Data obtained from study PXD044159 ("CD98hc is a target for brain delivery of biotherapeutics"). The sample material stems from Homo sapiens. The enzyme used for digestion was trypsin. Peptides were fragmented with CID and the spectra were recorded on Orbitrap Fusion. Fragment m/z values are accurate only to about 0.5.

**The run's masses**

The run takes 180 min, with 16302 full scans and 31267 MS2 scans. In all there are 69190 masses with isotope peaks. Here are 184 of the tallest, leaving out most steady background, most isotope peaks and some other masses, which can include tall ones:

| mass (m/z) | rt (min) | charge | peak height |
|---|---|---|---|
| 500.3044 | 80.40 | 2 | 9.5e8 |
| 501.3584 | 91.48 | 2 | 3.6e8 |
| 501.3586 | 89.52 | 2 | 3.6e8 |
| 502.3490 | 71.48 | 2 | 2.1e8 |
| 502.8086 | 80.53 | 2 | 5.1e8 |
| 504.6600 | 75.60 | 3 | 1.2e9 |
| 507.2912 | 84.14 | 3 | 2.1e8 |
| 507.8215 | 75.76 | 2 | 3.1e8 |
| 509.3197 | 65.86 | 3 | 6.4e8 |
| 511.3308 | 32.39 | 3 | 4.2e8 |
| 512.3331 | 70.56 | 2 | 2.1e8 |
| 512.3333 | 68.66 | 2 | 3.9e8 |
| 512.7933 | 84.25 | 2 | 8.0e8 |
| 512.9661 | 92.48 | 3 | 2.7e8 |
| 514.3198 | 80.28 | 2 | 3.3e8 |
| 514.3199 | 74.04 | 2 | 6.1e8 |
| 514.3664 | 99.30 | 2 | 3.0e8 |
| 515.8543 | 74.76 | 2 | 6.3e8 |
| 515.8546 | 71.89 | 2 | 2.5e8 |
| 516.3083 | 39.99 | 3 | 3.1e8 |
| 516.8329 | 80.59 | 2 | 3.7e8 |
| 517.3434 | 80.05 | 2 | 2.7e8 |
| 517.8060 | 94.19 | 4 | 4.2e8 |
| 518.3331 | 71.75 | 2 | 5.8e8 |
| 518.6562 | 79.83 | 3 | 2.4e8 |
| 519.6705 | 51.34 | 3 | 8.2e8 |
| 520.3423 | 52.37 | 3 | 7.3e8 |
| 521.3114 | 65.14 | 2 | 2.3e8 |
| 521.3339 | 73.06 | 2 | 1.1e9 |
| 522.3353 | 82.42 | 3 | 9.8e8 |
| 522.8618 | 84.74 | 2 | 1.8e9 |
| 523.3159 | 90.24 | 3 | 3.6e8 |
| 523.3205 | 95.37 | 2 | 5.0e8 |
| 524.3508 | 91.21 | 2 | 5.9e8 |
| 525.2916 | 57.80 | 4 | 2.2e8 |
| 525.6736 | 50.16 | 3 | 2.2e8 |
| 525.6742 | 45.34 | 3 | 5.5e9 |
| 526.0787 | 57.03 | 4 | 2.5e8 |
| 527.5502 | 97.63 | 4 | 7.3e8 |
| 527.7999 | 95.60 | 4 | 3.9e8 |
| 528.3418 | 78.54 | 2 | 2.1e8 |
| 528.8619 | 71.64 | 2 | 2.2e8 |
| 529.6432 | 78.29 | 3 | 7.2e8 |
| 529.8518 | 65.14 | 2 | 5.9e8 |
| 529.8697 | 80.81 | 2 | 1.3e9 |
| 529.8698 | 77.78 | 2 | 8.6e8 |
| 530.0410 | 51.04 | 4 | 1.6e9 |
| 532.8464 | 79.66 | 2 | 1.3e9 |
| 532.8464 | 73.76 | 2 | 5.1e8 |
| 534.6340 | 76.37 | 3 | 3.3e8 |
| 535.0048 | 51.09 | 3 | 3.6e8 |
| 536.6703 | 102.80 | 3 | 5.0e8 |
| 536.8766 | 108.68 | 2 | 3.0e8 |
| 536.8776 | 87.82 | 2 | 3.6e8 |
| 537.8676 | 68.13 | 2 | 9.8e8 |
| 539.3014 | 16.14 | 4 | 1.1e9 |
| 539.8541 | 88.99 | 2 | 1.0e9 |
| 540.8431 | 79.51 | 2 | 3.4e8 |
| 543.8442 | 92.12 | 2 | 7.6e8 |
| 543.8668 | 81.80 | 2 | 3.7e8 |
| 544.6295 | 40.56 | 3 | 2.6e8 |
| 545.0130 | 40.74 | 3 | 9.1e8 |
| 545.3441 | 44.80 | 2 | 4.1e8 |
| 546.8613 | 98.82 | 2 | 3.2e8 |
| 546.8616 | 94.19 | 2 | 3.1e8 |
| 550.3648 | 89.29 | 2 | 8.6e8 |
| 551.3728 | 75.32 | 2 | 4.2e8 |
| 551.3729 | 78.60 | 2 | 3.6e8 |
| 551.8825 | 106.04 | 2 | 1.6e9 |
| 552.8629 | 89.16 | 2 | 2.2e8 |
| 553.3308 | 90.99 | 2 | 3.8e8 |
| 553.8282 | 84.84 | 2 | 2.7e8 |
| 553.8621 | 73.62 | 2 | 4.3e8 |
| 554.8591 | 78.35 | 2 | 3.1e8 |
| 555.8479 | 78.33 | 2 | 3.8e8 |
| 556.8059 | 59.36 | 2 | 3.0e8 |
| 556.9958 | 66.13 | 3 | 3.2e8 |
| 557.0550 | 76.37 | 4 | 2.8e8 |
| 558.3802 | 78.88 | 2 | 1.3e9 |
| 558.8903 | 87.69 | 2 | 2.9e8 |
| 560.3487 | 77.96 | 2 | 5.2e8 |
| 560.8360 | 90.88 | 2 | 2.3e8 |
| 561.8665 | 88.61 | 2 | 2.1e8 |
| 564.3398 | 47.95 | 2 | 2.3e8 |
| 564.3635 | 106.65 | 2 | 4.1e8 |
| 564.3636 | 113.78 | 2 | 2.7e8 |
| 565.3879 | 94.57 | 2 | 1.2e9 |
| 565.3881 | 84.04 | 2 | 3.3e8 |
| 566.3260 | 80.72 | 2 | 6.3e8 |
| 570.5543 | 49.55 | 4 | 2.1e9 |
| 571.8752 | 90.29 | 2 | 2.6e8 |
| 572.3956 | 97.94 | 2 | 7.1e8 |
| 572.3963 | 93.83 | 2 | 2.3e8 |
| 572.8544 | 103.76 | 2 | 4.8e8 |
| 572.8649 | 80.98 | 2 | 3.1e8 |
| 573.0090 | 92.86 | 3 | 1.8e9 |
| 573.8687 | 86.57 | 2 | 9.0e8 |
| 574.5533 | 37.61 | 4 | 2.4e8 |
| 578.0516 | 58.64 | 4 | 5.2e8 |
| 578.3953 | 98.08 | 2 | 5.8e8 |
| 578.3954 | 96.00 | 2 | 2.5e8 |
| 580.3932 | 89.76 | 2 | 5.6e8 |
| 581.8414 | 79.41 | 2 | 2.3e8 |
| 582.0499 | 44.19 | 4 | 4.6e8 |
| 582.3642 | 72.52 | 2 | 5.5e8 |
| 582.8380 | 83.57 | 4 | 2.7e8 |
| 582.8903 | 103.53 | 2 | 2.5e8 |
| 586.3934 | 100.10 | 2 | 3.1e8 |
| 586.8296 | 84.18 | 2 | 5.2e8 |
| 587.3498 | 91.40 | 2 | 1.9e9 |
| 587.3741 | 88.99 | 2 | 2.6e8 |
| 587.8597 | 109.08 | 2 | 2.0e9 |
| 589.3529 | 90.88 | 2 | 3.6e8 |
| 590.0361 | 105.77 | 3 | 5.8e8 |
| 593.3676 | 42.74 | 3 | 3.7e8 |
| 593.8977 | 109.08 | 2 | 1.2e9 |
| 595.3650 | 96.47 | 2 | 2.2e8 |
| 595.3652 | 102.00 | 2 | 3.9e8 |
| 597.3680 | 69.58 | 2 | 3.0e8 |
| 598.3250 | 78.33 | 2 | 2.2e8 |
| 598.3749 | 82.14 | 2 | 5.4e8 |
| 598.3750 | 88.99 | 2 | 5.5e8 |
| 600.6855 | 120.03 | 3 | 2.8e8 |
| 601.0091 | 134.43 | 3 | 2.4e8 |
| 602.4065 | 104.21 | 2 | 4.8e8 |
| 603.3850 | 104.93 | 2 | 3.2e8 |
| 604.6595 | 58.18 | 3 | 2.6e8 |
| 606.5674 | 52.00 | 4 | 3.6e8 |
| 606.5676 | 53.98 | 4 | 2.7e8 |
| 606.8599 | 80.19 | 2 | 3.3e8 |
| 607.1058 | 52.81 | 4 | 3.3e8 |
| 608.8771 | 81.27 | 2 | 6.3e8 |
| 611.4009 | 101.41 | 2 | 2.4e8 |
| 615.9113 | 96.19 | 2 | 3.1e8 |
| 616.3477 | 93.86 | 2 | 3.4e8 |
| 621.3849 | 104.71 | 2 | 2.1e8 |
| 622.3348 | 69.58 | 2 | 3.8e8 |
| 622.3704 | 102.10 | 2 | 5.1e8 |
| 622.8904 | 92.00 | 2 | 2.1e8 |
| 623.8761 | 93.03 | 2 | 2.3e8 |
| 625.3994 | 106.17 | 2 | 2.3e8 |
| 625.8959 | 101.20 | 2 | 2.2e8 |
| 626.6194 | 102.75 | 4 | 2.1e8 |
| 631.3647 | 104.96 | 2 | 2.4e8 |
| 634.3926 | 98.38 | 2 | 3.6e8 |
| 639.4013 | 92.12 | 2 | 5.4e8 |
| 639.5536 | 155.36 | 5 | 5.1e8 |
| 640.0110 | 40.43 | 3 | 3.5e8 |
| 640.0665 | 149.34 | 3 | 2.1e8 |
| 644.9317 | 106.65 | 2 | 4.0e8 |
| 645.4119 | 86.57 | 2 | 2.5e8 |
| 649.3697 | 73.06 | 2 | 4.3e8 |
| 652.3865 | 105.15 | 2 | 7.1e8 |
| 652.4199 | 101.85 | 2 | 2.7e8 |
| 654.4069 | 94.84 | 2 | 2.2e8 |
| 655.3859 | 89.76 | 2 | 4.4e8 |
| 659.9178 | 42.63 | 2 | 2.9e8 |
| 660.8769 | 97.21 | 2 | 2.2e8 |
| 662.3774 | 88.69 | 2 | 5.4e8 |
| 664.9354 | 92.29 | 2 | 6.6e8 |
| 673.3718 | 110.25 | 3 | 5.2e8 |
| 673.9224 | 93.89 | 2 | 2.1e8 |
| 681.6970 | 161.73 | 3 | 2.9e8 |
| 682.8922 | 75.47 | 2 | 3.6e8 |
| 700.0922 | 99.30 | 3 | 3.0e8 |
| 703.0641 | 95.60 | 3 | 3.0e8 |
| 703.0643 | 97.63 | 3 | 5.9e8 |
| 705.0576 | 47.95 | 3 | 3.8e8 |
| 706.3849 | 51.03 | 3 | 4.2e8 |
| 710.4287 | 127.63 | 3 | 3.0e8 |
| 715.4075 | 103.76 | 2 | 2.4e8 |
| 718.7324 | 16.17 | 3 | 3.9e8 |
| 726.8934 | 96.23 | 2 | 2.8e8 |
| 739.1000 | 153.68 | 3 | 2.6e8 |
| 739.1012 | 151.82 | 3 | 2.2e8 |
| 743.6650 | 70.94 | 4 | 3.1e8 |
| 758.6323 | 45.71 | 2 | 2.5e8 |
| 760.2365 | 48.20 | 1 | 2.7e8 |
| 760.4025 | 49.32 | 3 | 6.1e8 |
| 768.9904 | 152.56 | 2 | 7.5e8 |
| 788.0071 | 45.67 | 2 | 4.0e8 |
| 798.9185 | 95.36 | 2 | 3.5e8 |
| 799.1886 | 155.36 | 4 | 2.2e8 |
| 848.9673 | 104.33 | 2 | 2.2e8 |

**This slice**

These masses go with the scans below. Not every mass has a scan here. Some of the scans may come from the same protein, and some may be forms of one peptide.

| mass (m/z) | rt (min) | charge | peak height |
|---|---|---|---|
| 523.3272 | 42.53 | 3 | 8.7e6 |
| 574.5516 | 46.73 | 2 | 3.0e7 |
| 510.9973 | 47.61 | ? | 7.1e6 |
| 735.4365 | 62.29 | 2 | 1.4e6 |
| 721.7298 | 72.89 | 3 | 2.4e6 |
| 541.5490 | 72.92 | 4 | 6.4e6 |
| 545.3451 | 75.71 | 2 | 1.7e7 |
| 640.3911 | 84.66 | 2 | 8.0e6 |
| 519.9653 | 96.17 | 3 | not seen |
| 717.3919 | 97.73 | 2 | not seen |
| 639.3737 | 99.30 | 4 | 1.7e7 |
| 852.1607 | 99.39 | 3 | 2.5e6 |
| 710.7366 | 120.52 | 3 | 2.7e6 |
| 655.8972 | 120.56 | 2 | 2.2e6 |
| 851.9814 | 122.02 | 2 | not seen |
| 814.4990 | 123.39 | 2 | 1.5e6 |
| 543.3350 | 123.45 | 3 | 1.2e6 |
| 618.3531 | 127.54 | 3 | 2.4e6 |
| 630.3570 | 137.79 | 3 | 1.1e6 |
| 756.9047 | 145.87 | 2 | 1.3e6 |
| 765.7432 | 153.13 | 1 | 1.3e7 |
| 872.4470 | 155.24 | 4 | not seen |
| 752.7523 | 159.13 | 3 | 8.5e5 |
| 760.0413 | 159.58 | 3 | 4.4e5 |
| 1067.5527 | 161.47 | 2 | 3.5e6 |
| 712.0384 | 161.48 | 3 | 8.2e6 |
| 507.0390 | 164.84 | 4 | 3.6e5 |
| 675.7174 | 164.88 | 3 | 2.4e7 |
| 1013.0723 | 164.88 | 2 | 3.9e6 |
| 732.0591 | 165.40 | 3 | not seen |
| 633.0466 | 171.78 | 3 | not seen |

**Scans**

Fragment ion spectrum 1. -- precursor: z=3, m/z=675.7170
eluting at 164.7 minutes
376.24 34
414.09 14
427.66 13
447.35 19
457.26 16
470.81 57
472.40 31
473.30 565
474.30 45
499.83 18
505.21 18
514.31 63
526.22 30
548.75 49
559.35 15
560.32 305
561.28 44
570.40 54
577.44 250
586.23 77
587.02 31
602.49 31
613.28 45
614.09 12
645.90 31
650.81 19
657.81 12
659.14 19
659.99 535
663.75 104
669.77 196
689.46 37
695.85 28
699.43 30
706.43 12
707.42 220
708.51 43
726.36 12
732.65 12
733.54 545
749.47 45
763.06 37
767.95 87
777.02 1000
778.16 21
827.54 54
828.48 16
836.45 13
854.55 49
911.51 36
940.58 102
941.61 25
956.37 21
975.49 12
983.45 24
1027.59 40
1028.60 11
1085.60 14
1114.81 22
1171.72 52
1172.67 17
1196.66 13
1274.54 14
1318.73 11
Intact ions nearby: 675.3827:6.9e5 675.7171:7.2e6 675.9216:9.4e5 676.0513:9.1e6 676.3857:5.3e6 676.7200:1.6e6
Top candidate: (tmt)-QVIEQLSSGFFSPK(tmt)
Reliability: 99%
Not ruled out: none
Protein: Glycogen phosphorylase, muscle form (PYGM, P11217)
Matched peaks: 777.02 b12^2 | 473.30 y2 | 733.54 b11^2 | 659.99 b10^2 | 560.32 y3 | 577.44 b9-H2O^2 | 707.42 y4 | 669.77 parent-H2O^3 | 663.75 y10^2 | 940.58 b6 | 767.95 b12-H2O^2 | 514.31 b7^2 | 570.40 b3 | 827.54 b5 | 1171.72 b9 | 854.55 y5 | 474.30 y2 isotope | 561.28 y3 isotope | 708.51 y4 isotope | 1027.59 b7 | 689.46 y4-H2O | 911.51 y6 | 376.24 y1 | 699.43 b4 | 941.61 b6 isotope | 1172.67 b9 isotope | 828.48 b5 isotope | 1085.60 y8 | 1318.73 b10 | 1028.60 b7 isotope

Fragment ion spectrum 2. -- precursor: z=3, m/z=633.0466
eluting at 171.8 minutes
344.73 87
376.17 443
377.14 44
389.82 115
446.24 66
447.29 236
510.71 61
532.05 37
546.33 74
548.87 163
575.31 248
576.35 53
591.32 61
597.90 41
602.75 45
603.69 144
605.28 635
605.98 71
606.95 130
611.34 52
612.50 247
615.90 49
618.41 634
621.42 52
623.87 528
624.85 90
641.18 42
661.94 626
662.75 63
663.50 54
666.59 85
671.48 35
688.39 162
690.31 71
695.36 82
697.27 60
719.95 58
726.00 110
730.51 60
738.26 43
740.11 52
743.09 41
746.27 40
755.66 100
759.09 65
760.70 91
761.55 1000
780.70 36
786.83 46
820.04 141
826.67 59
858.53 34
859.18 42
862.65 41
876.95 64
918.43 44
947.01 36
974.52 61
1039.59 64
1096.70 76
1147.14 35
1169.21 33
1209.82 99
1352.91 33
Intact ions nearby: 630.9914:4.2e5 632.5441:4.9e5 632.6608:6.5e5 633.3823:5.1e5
Top candidate: (tmt)-NPALWDLGIIQAK(tmt)
Reliability: 99%
Not ruled out: none
Protein: Kinesin-like protein KIF13B (KIF13B, Q9NQT8)
Matched peaks: 761.55 b12^2 | 605.28 b9^2 | 661.94 b10^2 | 376.17 y1 | 575.31 y3 | 447.29 y2 | 548.87 b8^2 | 688.39 y4 | 726.00 b11^2 | 1209.82 b9 | 344.73 y4^2 | 1096.70 b8 | 1039.59 b7 | 576.35 y3 isotope | 377.14 y1 isotope | 671.48 y4-NH3 | 858.53 y6

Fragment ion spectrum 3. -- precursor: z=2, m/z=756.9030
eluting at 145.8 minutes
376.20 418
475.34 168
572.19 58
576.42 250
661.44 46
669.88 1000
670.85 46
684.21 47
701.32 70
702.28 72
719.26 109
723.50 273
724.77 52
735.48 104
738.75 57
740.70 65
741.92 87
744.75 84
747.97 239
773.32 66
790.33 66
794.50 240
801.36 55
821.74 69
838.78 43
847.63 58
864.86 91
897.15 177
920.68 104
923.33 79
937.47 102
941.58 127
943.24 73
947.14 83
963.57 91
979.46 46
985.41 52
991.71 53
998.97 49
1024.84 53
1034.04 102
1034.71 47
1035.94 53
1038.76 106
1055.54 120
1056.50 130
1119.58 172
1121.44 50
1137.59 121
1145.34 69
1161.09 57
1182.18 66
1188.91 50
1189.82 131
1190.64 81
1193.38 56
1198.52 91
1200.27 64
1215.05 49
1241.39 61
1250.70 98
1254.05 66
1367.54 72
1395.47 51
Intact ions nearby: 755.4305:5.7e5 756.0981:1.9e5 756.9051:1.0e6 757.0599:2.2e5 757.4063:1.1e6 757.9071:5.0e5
Top candidate: SSPWNFAFTVK(tmt)
Reliability: 99%
Not ruled out: none
Protein: Band 4.1-like protein 1 (EPB41L1, Q9H4G0)
Matched peaks: 669.88 y9^2 | 376.20 y1 | 723.50 y4 | 576.42 y3 | 794.50 y5 | 747.97 parent-H2O^2 | 1119.58 b10-H2O | 475.34 y2 | 941.58 y6 | 1137.59 b10 | 1055.54 y7 | 719.26 b6 | 937.47 b8 | 702.28 b6-NH3 | 701.32 b6-H2O | 773.32 b7-NH3 | 790.33 b7 | 572.19 b5

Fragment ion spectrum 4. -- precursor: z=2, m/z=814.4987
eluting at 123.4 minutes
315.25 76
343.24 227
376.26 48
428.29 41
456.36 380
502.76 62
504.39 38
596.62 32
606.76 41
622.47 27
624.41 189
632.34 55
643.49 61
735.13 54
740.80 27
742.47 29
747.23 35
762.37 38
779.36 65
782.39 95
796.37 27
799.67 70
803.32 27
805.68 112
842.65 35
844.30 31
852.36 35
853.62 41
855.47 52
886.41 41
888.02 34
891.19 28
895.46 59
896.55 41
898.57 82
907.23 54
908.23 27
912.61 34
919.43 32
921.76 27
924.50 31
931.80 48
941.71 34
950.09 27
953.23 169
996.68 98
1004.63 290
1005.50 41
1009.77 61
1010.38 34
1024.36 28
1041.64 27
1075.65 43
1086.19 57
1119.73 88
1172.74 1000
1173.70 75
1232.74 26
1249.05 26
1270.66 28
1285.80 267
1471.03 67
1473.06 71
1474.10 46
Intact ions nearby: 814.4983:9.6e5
Top candidate: (tmt)-ILPAPQFGAQK(tmt)
Reliability: 99%
Not ruled out: none
Protein: BCAS3 microtubule associated cell migration factor (BCAS3, Q9H6U6)
Matched peaks: 1172.74 y9 | 456.36 b2 | 1004.63 y7 | 1285.80 y10 | 343.24 b1 | 624.41 b4 | 805.68 parent-H2O^2 | 996.68 b7 | 315.25 a1 | 1173.70 y9 isotope | 502.76 y7^2 | 643.49 y10^2 | 632.34 y4 | 376.26 y1 | 1075.65 y8 | 1005.50 y7 isotope | 428.29 a2 | 504.39 y2 | 762.37 y5-NH3

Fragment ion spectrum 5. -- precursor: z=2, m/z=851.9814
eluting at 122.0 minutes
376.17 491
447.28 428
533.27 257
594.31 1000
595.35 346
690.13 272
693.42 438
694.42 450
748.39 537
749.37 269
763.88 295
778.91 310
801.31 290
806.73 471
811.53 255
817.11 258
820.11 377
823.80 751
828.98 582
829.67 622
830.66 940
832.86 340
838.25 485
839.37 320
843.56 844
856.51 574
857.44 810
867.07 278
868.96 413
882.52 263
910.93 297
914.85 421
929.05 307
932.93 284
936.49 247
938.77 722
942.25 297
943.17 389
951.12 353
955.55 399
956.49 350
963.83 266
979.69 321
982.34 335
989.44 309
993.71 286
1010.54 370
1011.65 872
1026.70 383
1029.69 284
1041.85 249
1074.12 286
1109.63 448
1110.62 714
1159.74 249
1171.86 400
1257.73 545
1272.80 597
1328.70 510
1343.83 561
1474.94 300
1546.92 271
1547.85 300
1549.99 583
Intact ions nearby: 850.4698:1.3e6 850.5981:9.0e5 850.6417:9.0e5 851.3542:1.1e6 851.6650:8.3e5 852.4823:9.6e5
Top candidate: (tmt)-MATNTVYVFAK(tmt)
Reliability: 99%
Not ruled out: none
Protein: DNA-directed RNA polymerase II subunit RPB2 (POLR2B, P30876)
Matched peaks: 594.31 y3 | 856.51 y5 | 748.39 b5 | 376.17 y1 | 1109.63 b8 | 693.42 y4 | 447.28 y2 | 955.55 y6 | 1010.54 b7 | 595.35 y3 isotope | 749.37 b5 isotope | 533.27 b3

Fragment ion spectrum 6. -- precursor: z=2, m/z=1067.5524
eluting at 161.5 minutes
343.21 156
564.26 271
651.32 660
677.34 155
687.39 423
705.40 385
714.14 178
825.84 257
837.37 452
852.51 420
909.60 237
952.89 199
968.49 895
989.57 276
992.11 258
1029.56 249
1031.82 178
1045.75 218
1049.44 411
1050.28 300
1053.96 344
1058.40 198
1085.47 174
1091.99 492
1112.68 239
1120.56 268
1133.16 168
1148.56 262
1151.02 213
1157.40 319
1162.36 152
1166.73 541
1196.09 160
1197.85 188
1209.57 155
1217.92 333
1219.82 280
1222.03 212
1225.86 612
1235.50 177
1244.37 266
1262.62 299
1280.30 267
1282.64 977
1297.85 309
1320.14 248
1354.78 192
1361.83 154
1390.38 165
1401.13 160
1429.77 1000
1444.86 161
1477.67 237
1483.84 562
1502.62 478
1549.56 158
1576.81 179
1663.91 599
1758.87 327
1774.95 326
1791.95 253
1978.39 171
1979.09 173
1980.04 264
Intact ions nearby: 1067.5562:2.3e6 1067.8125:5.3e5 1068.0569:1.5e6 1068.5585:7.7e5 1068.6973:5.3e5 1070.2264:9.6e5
Top candidate: (tmt)-LQSFFGGTVMGESGMK(tmt)
Reliability: 99%
Not ruled out: none
Protein: Integrin alpha-3 (ITGA3, P26006)
Matched peaks: 1429.77 y12 | 1282.64 y11 | 968.49 y7 | 651.32 y4 | 1225.86 y10 | 1663.91 y14 | 1483.84 b12 | 1166.73 b9 | 837.37 y6 | 687.39 b4-H2O | 852.51 b5 | 705.40 b4 | 1758.87 b15 | 1297.85 b10 | 564.26 y3 | 1148.56 b9-H2O | 1791.95 y15 | 909.60 b6 | 1058.40 parent-H2O^2 | 1354.78 b11 | 1576.81 y13 | 343.21 b1 | 677.34 a4

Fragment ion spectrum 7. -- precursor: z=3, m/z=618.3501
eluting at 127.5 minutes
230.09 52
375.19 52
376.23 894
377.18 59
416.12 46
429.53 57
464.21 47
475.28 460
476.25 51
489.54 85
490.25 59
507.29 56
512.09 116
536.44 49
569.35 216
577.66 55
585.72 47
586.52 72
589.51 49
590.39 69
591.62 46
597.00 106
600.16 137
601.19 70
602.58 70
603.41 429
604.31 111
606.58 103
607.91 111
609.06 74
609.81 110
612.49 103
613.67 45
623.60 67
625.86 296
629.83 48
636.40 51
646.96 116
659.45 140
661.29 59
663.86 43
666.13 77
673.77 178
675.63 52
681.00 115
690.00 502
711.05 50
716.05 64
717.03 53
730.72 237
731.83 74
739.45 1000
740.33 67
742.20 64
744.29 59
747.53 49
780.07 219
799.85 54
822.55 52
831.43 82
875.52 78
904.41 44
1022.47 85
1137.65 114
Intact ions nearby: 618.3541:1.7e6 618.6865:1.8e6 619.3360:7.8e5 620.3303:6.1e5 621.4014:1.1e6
Top candidate: VHINPNSLFDIQVK(tmt)
Reliability: 99%
Not ruled out: none
Protein: Glycogen phosphorylase, muscle form (PYGM, P11217)
Matched peaks: 739.45 b13^2 | 376.23 y1 | 690.00 b12^2 | 475.28 y2 | 603.41 y3 | 625.86 b11^2 | 569.35 b10^2 | 646.96 y9^2 | 512.09 b9^2 | 681.00 b12-H2O^2 | 1137.65 b10 | 604.31 y3 isotope | 612.49 parent-H2O^3 | 1022.47 b9 | 831.43 y5 | 875.52 b8 | 377.18 y1 isotope | 744.29 b7-H2O | 476.25 y2 isotope | 464.21 b4

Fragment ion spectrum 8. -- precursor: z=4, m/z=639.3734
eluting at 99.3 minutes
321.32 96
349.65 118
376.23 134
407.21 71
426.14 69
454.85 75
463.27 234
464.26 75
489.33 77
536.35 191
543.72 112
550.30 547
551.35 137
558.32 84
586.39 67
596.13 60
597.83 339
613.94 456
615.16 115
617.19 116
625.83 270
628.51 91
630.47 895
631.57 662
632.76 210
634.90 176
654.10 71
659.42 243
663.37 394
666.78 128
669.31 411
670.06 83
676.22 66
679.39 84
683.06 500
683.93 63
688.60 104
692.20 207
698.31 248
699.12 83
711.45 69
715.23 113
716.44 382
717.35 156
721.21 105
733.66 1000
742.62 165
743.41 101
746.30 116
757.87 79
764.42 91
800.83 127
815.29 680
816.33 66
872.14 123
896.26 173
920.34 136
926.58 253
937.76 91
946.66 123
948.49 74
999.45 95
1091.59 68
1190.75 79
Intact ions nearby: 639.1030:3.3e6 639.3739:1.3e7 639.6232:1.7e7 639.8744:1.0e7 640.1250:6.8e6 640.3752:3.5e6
Top candidate: (tmt)-AGSITGPLYTHRPPITISSK(tmt)
Reliability: 99%
Not ruled out: none
Protein: Neurofilament medium polypeptide (NEFM, P07197)
Matched peaks: 733.66 y11^2 | 815.29 y12^2 | 550.30 y3 | 683.06 y10^2 | 613.94 y14^3 | 669.31 b17^3 | 663.37 y4 | 716.44 b6 | 597.83 b15^3 | 926.58 b8 | 659.42 b5 | 463.27 y2 | 634.90 parent-H2O^4 | 896.26 b15^2 | 742.62 b12^2 | 717.35 b6 isotope | 551.35 y3 isotope | 920.34 y14^2 | 376.23 y1 | 946.66 b16^2 | 543.72 y12^3 | 999.45 y16^2 | 937.76 b16-H2O^2 | 764.42 y5 | 558.32 b4 | 1190.75 b10 | 464.26 y2 isotope | 948.49 y15^2 | 407.21 b7^2 | 596.13 b10^2

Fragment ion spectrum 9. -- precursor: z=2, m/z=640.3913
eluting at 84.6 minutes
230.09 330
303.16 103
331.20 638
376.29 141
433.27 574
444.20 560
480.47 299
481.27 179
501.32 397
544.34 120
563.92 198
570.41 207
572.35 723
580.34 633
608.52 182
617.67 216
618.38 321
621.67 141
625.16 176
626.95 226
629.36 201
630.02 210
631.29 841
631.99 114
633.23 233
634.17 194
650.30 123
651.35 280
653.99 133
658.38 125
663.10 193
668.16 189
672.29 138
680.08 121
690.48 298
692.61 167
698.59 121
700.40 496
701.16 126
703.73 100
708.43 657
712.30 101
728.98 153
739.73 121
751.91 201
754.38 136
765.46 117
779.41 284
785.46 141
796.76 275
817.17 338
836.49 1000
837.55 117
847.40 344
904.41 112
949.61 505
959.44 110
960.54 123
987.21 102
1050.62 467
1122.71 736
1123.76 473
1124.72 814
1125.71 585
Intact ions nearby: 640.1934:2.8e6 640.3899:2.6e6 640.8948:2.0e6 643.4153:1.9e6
Top candidate: (tmt)-TLGAGAFGK(tmt)
Reliability: 99%
Not ruled out: none
Protein: Mast/stem cell growth factor receptor Kit (KIT, P10721) (or a close relative)
Matched peaks: 836.49 y7 | 631.29 parent-H2O^2 | 572.35 b4 | 708.43 y5 | 331.20 b1 | 580.34 y3 | 433.27 y2 | 444.20 b2 | 949.61 y8 | 700.40 b6 | 501.32 b3 | 847.40 b7 | 779.41 y6 | 651.35 y4 | 629.36 b5 | 376.29 y1 | 544.34 a4 | 837.55 y7 isotope | 904.41 b8 | 303.16 a1

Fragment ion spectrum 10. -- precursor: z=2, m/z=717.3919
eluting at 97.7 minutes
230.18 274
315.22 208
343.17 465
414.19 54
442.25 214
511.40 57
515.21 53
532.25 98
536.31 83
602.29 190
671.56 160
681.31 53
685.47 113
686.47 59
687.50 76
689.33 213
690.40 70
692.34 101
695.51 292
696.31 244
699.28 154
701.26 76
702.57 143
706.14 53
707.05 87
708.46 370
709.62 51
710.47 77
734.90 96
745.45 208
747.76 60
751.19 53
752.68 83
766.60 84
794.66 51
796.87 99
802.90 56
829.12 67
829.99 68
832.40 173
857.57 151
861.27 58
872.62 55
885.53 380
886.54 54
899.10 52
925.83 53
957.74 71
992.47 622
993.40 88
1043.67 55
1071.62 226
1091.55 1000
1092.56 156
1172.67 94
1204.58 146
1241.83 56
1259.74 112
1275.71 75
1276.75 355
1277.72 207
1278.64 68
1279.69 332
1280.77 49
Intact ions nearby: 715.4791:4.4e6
Top candidate: (tmt)-IVC(cam)SPVWTSR
Reliability: 99%
Not ruled out: none
Protein: Collagen alpha-1(XII) chain (COL12A1, Q99715)
Matched peaks: 1091.55 y9 | 992.47 y8 | 343.17 b1 | 885.53 b6 | 708.46 parent-H2O^2 | 1071.62 b7 | 442.25 b2 | 689.33 b4 | 745.45 y6 | 315.22 a1 | 602.29 b3 | 832.40 y7 | 1092.56 y9 isotope | 1259.74 b9 | 532.25 y4-NH3 | 1172.67 b8 | 993.40 y8 isotope | 690.40 b4 isotope | 1043.67 a7 | 886.54 b6 isotope | 414.19 a2

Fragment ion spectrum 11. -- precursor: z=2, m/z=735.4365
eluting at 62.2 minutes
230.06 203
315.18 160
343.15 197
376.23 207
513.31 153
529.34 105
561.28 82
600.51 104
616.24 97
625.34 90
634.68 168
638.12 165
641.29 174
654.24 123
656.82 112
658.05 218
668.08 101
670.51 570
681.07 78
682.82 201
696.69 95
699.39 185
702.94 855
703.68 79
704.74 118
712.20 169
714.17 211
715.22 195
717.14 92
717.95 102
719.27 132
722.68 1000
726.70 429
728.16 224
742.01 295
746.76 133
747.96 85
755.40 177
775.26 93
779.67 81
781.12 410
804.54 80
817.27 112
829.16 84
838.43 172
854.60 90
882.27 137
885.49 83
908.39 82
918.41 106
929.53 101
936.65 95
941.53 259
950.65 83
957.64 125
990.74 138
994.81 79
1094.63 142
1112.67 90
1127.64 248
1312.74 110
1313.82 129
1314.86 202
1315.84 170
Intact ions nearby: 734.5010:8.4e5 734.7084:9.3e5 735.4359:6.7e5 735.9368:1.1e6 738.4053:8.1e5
Top candidate: (tmt)-IWSVNQHK(tmt)
Reliability: 99%
Not ruled out: none
Protein: WD repeat-containing protein 48 (WDR48, Q8TAF3)
Matched peaks: 726.70 parent-H2O^2 | 941.53 y6 | 1127.64 y7 | 376.23 y1 | 343.15 b1 | 755.40 y4 | 641.29 y3 | 315.18 a1 | 513.31 y2 | 1094.63 b7 | 957.64 b6 | 529.34 b2 | 616.24 b3 | 854.60 y5

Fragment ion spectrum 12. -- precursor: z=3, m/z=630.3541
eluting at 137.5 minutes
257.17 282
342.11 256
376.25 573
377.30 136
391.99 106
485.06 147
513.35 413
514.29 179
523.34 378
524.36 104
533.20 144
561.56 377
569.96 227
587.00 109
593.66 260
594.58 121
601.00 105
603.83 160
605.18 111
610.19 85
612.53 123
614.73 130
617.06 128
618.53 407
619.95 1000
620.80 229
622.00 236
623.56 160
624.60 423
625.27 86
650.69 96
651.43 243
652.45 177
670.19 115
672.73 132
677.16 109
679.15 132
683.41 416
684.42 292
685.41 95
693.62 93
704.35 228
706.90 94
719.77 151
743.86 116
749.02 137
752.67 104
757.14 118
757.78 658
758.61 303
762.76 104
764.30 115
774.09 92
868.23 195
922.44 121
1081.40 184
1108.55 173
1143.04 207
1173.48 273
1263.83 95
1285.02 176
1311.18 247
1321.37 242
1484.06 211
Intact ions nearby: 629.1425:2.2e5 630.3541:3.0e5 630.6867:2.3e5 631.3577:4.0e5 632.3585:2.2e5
Top candidate: (tmt)-IFVN(deam)GC(cam)WVGIHK(tmt)
Reliability: 95%
Not ruled out: none
Protein: DNA-directed RNA polymerase II subunit RPB2 (POLR2B, P30876)
Matched peaks: 757.78 b11^2 | 376.25 y1 | 624.60 parent-H2O^3 | 683.41 y4 | 513.35 y2 | 561.56 a3 | 257.17 y2^2 | 593.66 y8^2 | 704.35 b4 | 514.29 y2 isotope | 603.83 b8^2 | 485.06 y6^2 | 377.30 y1 isotope | 391.99 y5^2 | 650.69 y9^2 | 774.09 y11^2

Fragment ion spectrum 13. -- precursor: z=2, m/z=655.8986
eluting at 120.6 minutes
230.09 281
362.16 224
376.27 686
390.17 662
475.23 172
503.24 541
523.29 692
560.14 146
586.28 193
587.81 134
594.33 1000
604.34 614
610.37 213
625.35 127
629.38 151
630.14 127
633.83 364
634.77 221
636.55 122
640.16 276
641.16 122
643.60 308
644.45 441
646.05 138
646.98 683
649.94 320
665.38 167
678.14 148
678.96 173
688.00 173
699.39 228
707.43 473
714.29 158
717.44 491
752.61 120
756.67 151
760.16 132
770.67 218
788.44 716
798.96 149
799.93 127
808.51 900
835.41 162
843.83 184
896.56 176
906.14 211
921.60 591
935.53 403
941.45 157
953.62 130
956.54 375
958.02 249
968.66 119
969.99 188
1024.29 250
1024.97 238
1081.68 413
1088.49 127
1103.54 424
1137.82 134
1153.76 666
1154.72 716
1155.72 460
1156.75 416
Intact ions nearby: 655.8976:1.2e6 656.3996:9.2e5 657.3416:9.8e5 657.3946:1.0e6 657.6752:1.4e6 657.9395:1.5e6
Top candidate: (tmt)-C(cam)LTIAFK(tmt)
Reliability: 99%
Not ruled out: none
Protein: 1-phosphatidylinositol 4,5-bisphosphate phosphodiesterase delta-3 (PLCD3, Q8N3E9)
Matched peaks: 594.33 y3 | 808.51 y5 | 788.44 b5 | 523.29 y2 | 376.27 y1 | 646.98 parent-H2O^2 | 390.17 b1 | 604.34 b3 | 921.60 y6 | 503.24 b2 | 717.44 b4 | 707.43 y4 | 935.53 b6 | 699.39 b4-H2O | 362.16 a1 | 586.28 b3-H2O | 475.23 a2

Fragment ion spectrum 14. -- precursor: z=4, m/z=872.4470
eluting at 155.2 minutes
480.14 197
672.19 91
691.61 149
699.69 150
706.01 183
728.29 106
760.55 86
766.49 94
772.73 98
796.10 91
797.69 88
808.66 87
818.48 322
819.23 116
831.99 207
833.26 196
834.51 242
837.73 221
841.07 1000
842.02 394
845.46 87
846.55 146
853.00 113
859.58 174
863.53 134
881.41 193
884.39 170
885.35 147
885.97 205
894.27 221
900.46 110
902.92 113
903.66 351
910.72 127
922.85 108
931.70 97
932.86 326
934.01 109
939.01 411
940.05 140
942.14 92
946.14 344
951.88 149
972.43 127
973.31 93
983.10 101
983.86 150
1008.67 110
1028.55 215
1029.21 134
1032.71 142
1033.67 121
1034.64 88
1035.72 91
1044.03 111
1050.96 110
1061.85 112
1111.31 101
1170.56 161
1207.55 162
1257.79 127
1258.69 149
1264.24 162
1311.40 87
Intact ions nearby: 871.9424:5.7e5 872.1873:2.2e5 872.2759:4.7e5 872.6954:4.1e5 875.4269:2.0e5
Top candidate: (tmt)-SC(cam)RPNDVTC(cam)VFDPVHTISHTVISLPTFR picked at isotope +2
Reliability: 90%
Not ruled out: none
Protein: Fibulin-1 (FBLN1, P23142)
Matched peaks: 841.07 b12^2 | 939.01 b14^2 | 818.48 b19^3 | 480.14 b6^2 | 833.26 y7 | 1170.56 y10 | 1257.79 y11 | 902.92 y16^2

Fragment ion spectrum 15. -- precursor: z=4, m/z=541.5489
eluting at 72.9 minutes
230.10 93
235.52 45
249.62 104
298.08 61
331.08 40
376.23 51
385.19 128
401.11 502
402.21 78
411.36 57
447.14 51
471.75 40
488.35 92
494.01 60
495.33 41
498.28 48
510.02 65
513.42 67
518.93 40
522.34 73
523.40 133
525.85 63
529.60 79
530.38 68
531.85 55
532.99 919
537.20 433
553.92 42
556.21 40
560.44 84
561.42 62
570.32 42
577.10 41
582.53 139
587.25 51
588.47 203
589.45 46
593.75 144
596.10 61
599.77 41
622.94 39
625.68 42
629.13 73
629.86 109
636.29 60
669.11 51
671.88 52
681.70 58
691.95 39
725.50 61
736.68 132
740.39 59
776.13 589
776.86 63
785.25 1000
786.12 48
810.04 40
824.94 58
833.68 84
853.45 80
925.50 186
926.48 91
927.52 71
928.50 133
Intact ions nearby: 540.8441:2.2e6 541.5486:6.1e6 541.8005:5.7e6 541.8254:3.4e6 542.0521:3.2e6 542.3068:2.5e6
Top candidate: (tmt)-GNPPPTLHWLHNGQPLR
Reliability: 99%
Not ruled out: none
Protein: NT-3 growth factor receptor (NTRK3, Q16288)
Matched peaks: 785.25 y13^2 | 776.13 y13-H2O^2 | 401.11 b2 | 537.20 parent-H2O^4 | 588.47 y15^3 | 593.75 b14^3 | 736.68 y12^2 | 385.19 y3 | 249.62 b3^2 | 833.68 y14^2 | 402.21 b2 isotope | 522.34 b8^2 | 671.88 b10^2 | 498.28 b3 | 570.32 y5

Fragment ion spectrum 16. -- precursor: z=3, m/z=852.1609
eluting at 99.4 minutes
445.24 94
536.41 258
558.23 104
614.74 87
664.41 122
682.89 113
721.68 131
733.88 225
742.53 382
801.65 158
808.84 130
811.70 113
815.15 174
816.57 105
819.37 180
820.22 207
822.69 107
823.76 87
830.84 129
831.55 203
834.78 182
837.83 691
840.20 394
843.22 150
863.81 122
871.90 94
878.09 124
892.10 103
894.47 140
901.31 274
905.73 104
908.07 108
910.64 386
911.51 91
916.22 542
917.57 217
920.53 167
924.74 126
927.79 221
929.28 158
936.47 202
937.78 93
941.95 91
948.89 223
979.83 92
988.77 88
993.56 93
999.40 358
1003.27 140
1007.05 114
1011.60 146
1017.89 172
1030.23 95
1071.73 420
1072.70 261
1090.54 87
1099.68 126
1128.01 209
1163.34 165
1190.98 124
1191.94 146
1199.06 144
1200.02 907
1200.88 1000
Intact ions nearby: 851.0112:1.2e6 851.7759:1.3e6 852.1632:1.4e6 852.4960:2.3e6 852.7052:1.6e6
Same neutral mass as scan 8, at another charge and at about the same time. The peaks in common include scan 8's b4, b12^2, y10^2, y12^2, y15^2 and y16^2.
Top candidate: (tmt)-AGSITGPLYTHRPPITISSK(tmt)
Reliability: 99%
Not ruled out: none
Protein: Neurofilament medium polypeptide (NEFM, P07197)
Matched peaks: 1071.73 y8 | 742.53 b12^2 | 999.40 y16^2 | 1072.70 y8 isotope | 948.89 y15^2 | 815.15 y12^2 | 1003.27 b17^2 | 664.41 b11^2 | 682.89 y10^2 | 558.23 b4 | 445.24 b3

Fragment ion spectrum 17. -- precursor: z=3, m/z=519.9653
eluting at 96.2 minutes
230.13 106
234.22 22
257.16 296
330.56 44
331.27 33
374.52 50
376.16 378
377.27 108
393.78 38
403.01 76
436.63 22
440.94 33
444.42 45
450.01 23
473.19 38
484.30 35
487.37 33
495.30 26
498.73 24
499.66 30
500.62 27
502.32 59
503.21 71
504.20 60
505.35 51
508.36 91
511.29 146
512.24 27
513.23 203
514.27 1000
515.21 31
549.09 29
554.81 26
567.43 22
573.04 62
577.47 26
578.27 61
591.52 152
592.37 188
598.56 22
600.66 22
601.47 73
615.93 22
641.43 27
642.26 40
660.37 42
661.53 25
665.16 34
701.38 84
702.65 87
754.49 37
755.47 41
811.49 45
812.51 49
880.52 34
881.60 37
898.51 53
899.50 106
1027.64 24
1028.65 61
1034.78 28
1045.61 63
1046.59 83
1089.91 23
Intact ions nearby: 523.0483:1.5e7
Top candidate: (tmt)-TLFYGSFHK(tmt)
Reliability: 99%
Not ruled out: none
Protein: Collagen alpha-1(XII) chain (COL12A1, Q99715)
Matched peaks: 514.27 parent-H2O^3 | 376.16 y1 | 257.16 y2^2 | 513.23 y2 | 591.52 b3 | 377.27 y1 isotope | 1045.61 b7 | 898.51 b6 | 811.49 b5 | 444.42 b2 | 660.37 y3 | 754.49 b4 | 484.30 y6^2 | 331.27 b1

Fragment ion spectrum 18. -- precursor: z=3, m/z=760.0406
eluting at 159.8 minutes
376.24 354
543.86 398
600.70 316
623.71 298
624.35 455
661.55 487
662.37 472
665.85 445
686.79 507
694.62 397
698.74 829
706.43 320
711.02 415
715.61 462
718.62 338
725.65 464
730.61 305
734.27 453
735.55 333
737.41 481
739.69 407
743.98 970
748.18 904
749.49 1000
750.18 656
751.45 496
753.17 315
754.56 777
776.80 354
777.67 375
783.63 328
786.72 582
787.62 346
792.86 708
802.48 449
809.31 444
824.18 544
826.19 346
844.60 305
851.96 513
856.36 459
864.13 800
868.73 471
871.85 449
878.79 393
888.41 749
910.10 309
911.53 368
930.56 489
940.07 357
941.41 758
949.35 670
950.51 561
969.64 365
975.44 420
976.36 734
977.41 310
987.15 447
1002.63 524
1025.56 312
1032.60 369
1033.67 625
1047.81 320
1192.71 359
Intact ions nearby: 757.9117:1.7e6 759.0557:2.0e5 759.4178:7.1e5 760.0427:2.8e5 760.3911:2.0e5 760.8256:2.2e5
Top candidate: (tmt)-VPTFC(cam)DHC(cam)GSLLWGIMR
Reliability: 99%
Not ruled out: none
Protein: Protein kinase C eta type (PRKCH, P24723)
Matched peaks: 888.41 y7 | 949.35 b6 | 930.56 b14^2 | 987.15 b15^2 | 975.44 y8 or y16^2 | 543.86 b7^2 | 1032.60 y9 | 623.71 b8^2

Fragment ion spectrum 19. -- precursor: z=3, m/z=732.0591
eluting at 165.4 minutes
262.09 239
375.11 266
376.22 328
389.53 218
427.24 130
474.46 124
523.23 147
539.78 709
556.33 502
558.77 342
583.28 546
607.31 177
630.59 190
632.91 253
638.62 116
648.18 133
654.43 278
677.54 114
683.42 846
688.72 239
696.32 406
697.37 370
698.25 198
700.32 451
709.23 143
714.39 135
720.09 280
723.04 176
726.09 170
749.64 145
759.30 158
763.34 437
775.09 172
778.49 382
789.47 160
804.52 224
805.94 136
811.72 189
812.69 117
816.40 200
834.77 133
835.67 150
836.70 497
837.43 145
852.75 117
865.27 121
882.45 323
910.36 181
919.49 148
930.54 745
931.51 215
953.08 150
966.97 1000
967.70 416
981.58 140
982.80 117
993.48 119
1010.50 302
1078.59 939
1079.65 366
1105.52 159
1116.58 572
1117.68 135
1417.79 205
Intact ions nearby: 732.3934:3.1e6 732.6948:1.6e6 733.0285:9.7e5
Top candidate: (tmt)-AALAPYNWPVWLGVHDR
Reliability: 99%
Not ruled out: none
Protein: C-type lectin domain family 11 member A (CLEC11A, Q9Y240)
Matched peaks: 1078.59 y9 | 930.54 b7 | 539.78 y9^2 | 1116.58 b8 | 583.28 y5 | 556.33 b4 | 696.32 y6 | 1079.65 y9 isotope | 558.77 b8^2 | 882.45 y7 | 1010.50 b16^2 | 632.91 y10^2 | 931.51 b7 isotope | 816.40 b6 | 607.31 b9^2 | 726.09 parent-H2O^3 | 953.08 b15^2 | 981.58 y8 | 1117.68 b8 isotope | 427.24 y3

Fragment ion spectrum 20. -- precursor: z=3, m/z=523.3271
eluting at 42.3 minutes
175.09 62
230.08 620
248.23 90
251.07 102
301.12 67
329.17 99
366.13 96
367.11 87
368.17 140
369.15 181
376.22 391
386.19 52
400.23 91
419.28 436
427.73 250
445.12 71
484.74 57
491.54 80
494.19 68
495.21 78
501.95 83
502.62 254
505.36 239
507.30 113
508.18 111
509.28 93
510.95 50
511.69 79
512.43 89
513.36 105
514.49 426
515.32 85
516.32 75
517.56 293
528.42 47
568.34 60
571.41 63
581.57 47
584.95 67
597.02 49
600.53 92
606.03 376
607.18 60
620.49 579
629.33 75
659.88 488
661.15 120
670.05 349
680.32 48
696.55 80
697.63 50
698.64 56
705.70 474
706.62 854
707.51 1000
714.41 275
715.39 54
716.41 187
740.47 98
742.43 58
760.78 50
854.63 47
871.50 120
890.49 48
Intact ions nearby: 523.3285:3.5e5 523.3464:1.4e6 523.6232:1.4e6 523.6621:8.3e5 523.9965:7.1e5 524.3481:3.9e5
Top candidate: (tmt)-VAISNPPQRK(tmt)
Reliability: 85%
Not ruled out: none
Protein: Spliceosome associated factor 3, U4/U6 recycling protein (SART3, Q15020)
Matched peaks: 620.49 y9^2 | 514.49 y2-H2O | 376.22 y1 | 517.56 parent-H2O^3 | 714.41 b5 | 427.73 y5^2 | 513.36 b3 | 329.17 b1 | 740.47 y4-NH3 | 600.53 b4 | 400.23 b2 | 515.32 y2-H2O isotope | 584.95 y8^2 | 484.74 y6^2 | 715.39 b5 isotope | 597.02 b9^2 | 890.49 b7-H2O | 528.42 y7^2 | 854.63 y5

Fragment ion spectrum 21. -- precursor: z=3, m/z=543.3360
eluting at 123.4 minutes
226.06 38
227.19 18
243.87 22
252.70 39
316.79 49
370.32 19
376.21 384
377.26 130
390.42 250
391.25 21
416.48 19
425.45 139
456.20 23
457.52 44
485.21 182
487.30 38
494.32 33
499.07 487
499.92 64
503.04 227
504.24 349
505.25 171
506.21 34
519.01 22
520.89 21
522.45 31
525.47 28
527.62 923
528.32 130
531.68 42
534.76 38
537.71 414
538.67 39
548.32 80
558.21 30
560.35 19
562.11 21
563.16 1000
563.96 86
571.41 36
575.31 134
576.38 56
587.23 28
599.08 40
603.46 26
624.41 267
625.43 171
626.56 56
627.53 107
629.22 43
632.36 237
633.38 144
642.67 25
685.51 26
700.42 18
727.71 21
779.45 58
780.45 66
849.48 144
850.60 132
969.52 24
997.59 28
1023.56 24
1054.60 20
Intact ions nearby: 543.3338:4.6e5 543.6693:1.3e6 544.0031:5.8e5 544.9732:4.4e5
Same neutral mass as scan 4, at another charge and at about the same time. The peaks in common include scan 4's b2, b4, y1, y2, y4 and y7^2.
Top candidate: (tmt)-ILPAPQFGAQK(tmt)
Reliability: 99%
Not ruled out: none
Protein: BCAS3 microtubule associated cell migration factor (BCAS3, Q9H6U6)
Matched peaks: 563.16 b9^2 | 527.62 b8^2 | 499.07 b7^2 | 376.21 y1 | 504.24 y2 | 624.41 b4 | 390.42 y5^2 | 632.36 y4 | 503.04 y7^2 | 849.48 b6 | 425.45 b6^2 | 575.31 y3 | 377.26 y1 isotope | 779.45 y5 | 576.38 y3 isotope | 316.79 y4^2 | 252.70 y2^2 | 487.30 y2-NH3 | 456.20 b2

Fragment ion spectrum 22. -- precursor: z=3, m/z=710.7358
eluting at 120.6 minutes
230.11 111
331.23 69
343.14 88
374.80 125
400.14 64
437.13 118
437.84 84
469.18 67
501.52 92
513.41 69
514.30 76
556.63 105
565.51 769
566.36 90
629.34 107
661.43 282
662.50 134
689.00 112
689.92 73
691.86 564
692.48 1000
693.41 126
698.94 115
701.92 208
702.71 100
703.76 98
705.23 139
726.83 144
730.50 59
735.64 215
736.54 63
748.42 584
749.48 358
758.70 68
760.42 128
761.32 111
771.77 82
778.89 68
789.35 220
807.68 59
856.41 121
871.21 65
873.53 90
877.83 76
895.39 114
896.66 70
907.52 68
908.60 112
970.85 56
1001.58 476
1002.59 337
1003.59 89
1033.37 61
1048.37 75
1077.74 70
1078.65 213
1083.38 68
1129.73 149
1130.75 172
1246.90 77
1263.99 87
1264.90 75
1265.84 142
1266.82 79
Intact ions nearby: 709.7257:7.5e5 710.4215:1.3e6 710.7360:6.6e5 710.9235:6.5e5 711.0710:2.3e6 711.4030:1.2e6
Top candidate: (tmt)-TLAGMGLQPGNISPTSK(tmt)
Reliability: 90%
Not ruled out: none
Protein: Protein kinase C eta type (PRKCH, P24723)
Matched peaks: 565.51 y9^2 | 748.42 y5 | 691.86 b12^2 | 1001.58 b8 | 749.48 y5 isotope | 1002.59 b8 isotope | 661.43 y4 | 735.64 b13^2 | 1129.73 y9 | 662.50 y4 isotope | 760.42 b6 | 374.80 y5^2 | 629.34 y10^2 | 501.52 b8^2 | 873.53 b7 | 331.23 b1 | 730.50 y5-H2O

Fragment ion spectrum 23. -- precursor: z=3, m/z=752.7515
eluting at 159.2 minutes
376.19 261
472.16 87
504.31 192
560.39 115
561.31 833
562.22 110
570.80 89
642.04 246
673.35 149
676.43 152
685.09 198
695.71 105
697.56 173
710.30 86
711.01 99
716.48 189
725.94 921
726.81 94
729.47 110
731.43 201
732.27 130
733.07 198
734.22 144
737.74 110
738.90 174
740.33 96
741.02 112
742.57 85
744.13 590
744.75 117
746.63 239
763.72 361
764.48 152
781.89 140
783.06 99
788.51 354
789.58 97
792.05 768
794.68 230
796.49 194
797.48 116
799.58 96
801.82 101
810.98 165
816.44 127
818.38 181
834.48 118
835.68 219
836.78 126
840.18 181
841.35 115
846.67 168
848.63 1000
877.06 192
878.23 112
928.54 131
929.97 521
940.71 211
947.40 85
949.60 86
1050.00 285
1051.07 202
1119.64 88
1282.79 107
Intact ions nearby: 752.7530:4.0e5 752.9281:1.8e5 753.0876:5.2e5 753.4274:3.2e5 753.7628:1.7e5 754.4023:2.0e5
Top candidate: (tmt)-IWLEYGQYSVGGIGQK(tmt)
Reliability: 99%
Not ruled out: none
Protein: Spliceosome associated factor 3, U4/U6 recycling protein (SART3, Q15020)
Matched peaks: 848.63 b13^2 | 725.94 b10-H2O^2 | 561.31 y3 | 792.05 b12^2 | 763.72 b11^2 | 788.51 y6 | 376.19 y1 | 642.04 b8^2 | 731.43 y5 | 877.06 b14^2 | 504.31 y2 | 676.43 b9-H2O^2 | 560.39 y9-H2O^2 or b7^2 | 562.22 y3 isotope | 789.58 y6 isotope | 1119.64 b7 or y9-H2O

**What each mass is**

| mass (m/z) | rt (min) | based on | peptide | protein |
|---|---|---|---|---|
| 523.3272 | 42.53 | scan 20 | (tmt)-VAISNPPQRK(tmt) | SART3 |
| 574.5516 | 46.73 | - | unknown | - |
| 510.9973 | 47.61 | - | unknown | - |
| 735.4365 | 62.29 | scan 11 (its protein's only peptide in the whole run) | (tmt)-IWSVNQHK(tmt) | WDR48 (rests on one peptide) |
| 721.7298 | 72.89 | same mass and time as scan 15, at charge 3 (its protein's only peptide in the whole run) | (tmt)-GNPPPTLHWLHNGQPLR | NTRK3 (rests on one peptide) |
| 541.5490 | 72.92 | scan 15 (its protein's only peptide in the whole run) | (tmt)-GNPPPTLHWLHNGQPLR | NTRK3 (rests on one peptide) |
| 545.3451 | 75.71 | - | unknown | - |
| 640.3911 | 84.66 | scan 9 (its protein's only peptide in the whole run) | (tmt)-TLGAGAFGK(tmt) | KIT (or a close relative) (rests on one peptide) |
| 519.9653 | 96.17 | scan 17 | (tmt)-TLFYGSFHK(tmt) | COL12A1 |
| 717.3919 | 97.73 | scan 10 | (tmt)-IVC(cam)SPVWTSR | COL12A1 |
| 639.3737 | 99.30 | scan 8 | (tmt)-AGSITGPLYTHRPPITISSK(tmt) | NEFM |
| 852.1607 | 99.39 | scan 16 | (tmt)-AGSITGPLYTHRPPITISSK(tmt) | NEFM |
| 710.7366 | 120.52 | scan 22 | (tmt)-TLAGMGLQPGNISPTSK(tmt) | PRKCH |
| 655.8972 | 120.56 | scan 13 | (tmt)-C(cam)LTIAFK(tmt) | PLCD3 |
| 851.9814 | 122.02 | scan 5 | (tmt)-MATNTVYVFAK(tmt) | POLR2B |
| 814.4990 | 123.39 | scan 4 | (tmt)-ILPAPQFGAQK(tmt) | BCAS3 |
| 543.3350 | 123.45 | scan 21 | (tmt)-ILPAPQFGAQK(tmt) | BCAS3 |
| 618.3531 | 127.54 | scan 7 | VHINPNSLFDIQVK(tmt) | PYGM |
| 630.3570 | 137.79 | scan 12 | (tmt)-IFVN(deam)GC(cam)WVGIHK(tmt) | POLR2B |
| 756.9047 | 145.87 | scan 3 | SSPWNFAFTVK(tmt) | EPB41L1 |
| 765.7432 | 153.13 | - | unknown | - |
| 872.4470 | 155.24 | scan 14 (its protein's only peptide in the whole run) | (tmt)-SC(cam)RPNDVTC(cam)VFDPVHTISHTVISLPTFR picked at isotope +2 | FBLN1 (rests on one peptide) |
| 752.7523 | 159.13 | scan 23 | (tmt)-IWLEYGQYSVGGIGQK(tmt) | SART3 |
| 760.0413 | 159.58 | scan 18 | (tmt)-VPTFC(cam)DHC(cam)GSLLWGIMR | PRKCH |
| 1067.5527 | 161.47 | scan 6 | (tmt)-LQSFFGGTVMGESGMK(tmt) | ITGA3 |
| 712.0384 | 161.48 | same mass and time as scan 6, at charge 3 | (tmt)-LQSFFGGTVMGESGMK(tmt) | ITGA3 |
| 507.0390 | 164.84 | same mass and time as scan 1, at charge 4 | (tmt)-QVIEQLSSGFFSPK(tmt) | PYGM |
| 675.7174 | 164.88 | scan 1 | (tmt)-QVIEQLSSGFFSPK(tmt) | PYGM |
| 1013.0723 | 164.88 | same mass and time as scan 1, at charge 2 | (tmt)-QVIEQLSSGFFSPK(tmt) | PYGM |
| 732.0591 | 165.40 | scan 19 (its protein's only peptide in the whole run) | (tmt)-AALAPYNWPVWLGVHDR | CLEC11A (rests on one peptide) |
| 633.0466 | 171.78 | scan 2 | (tmt)-NPALWDLGIIQAK(tmt) | KIF13B |

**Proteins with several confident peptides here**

- Scans 1 and 7: 2 peptides of Glycogen phosphorylase, muscle form (PYGM, P11217). These scans cover residues 556-569 and 741-754 of its 842 residues.
- Scans 5 and 12: 2 peptides of DNA-directed RNA polymerase II subunit RPB2 (POLR2B, P30876). These scans cover residues 200-210 and 567-578 of its 1174 residues.
- Scans 10 and 17: 2 peptides of Collagen alpha-1(XII) chain (COL12A1, Q99715). These scans cover residues 2642-2650 and 2708-2717 of its 3063 residues.
- Scans 18 and 22: 2 peptides of Protein kinase C eta type (PRKCH, P24723). These scans cover residues 255-271 and 305-321 of its 683 residues.
- Scans 20 and 23: 2 peptides of Spliceosome associated factor 3, U4/U6 recycling protein (SART3, Q15020). These scans cover residues 185-200 and 873-882 of its 963 residues.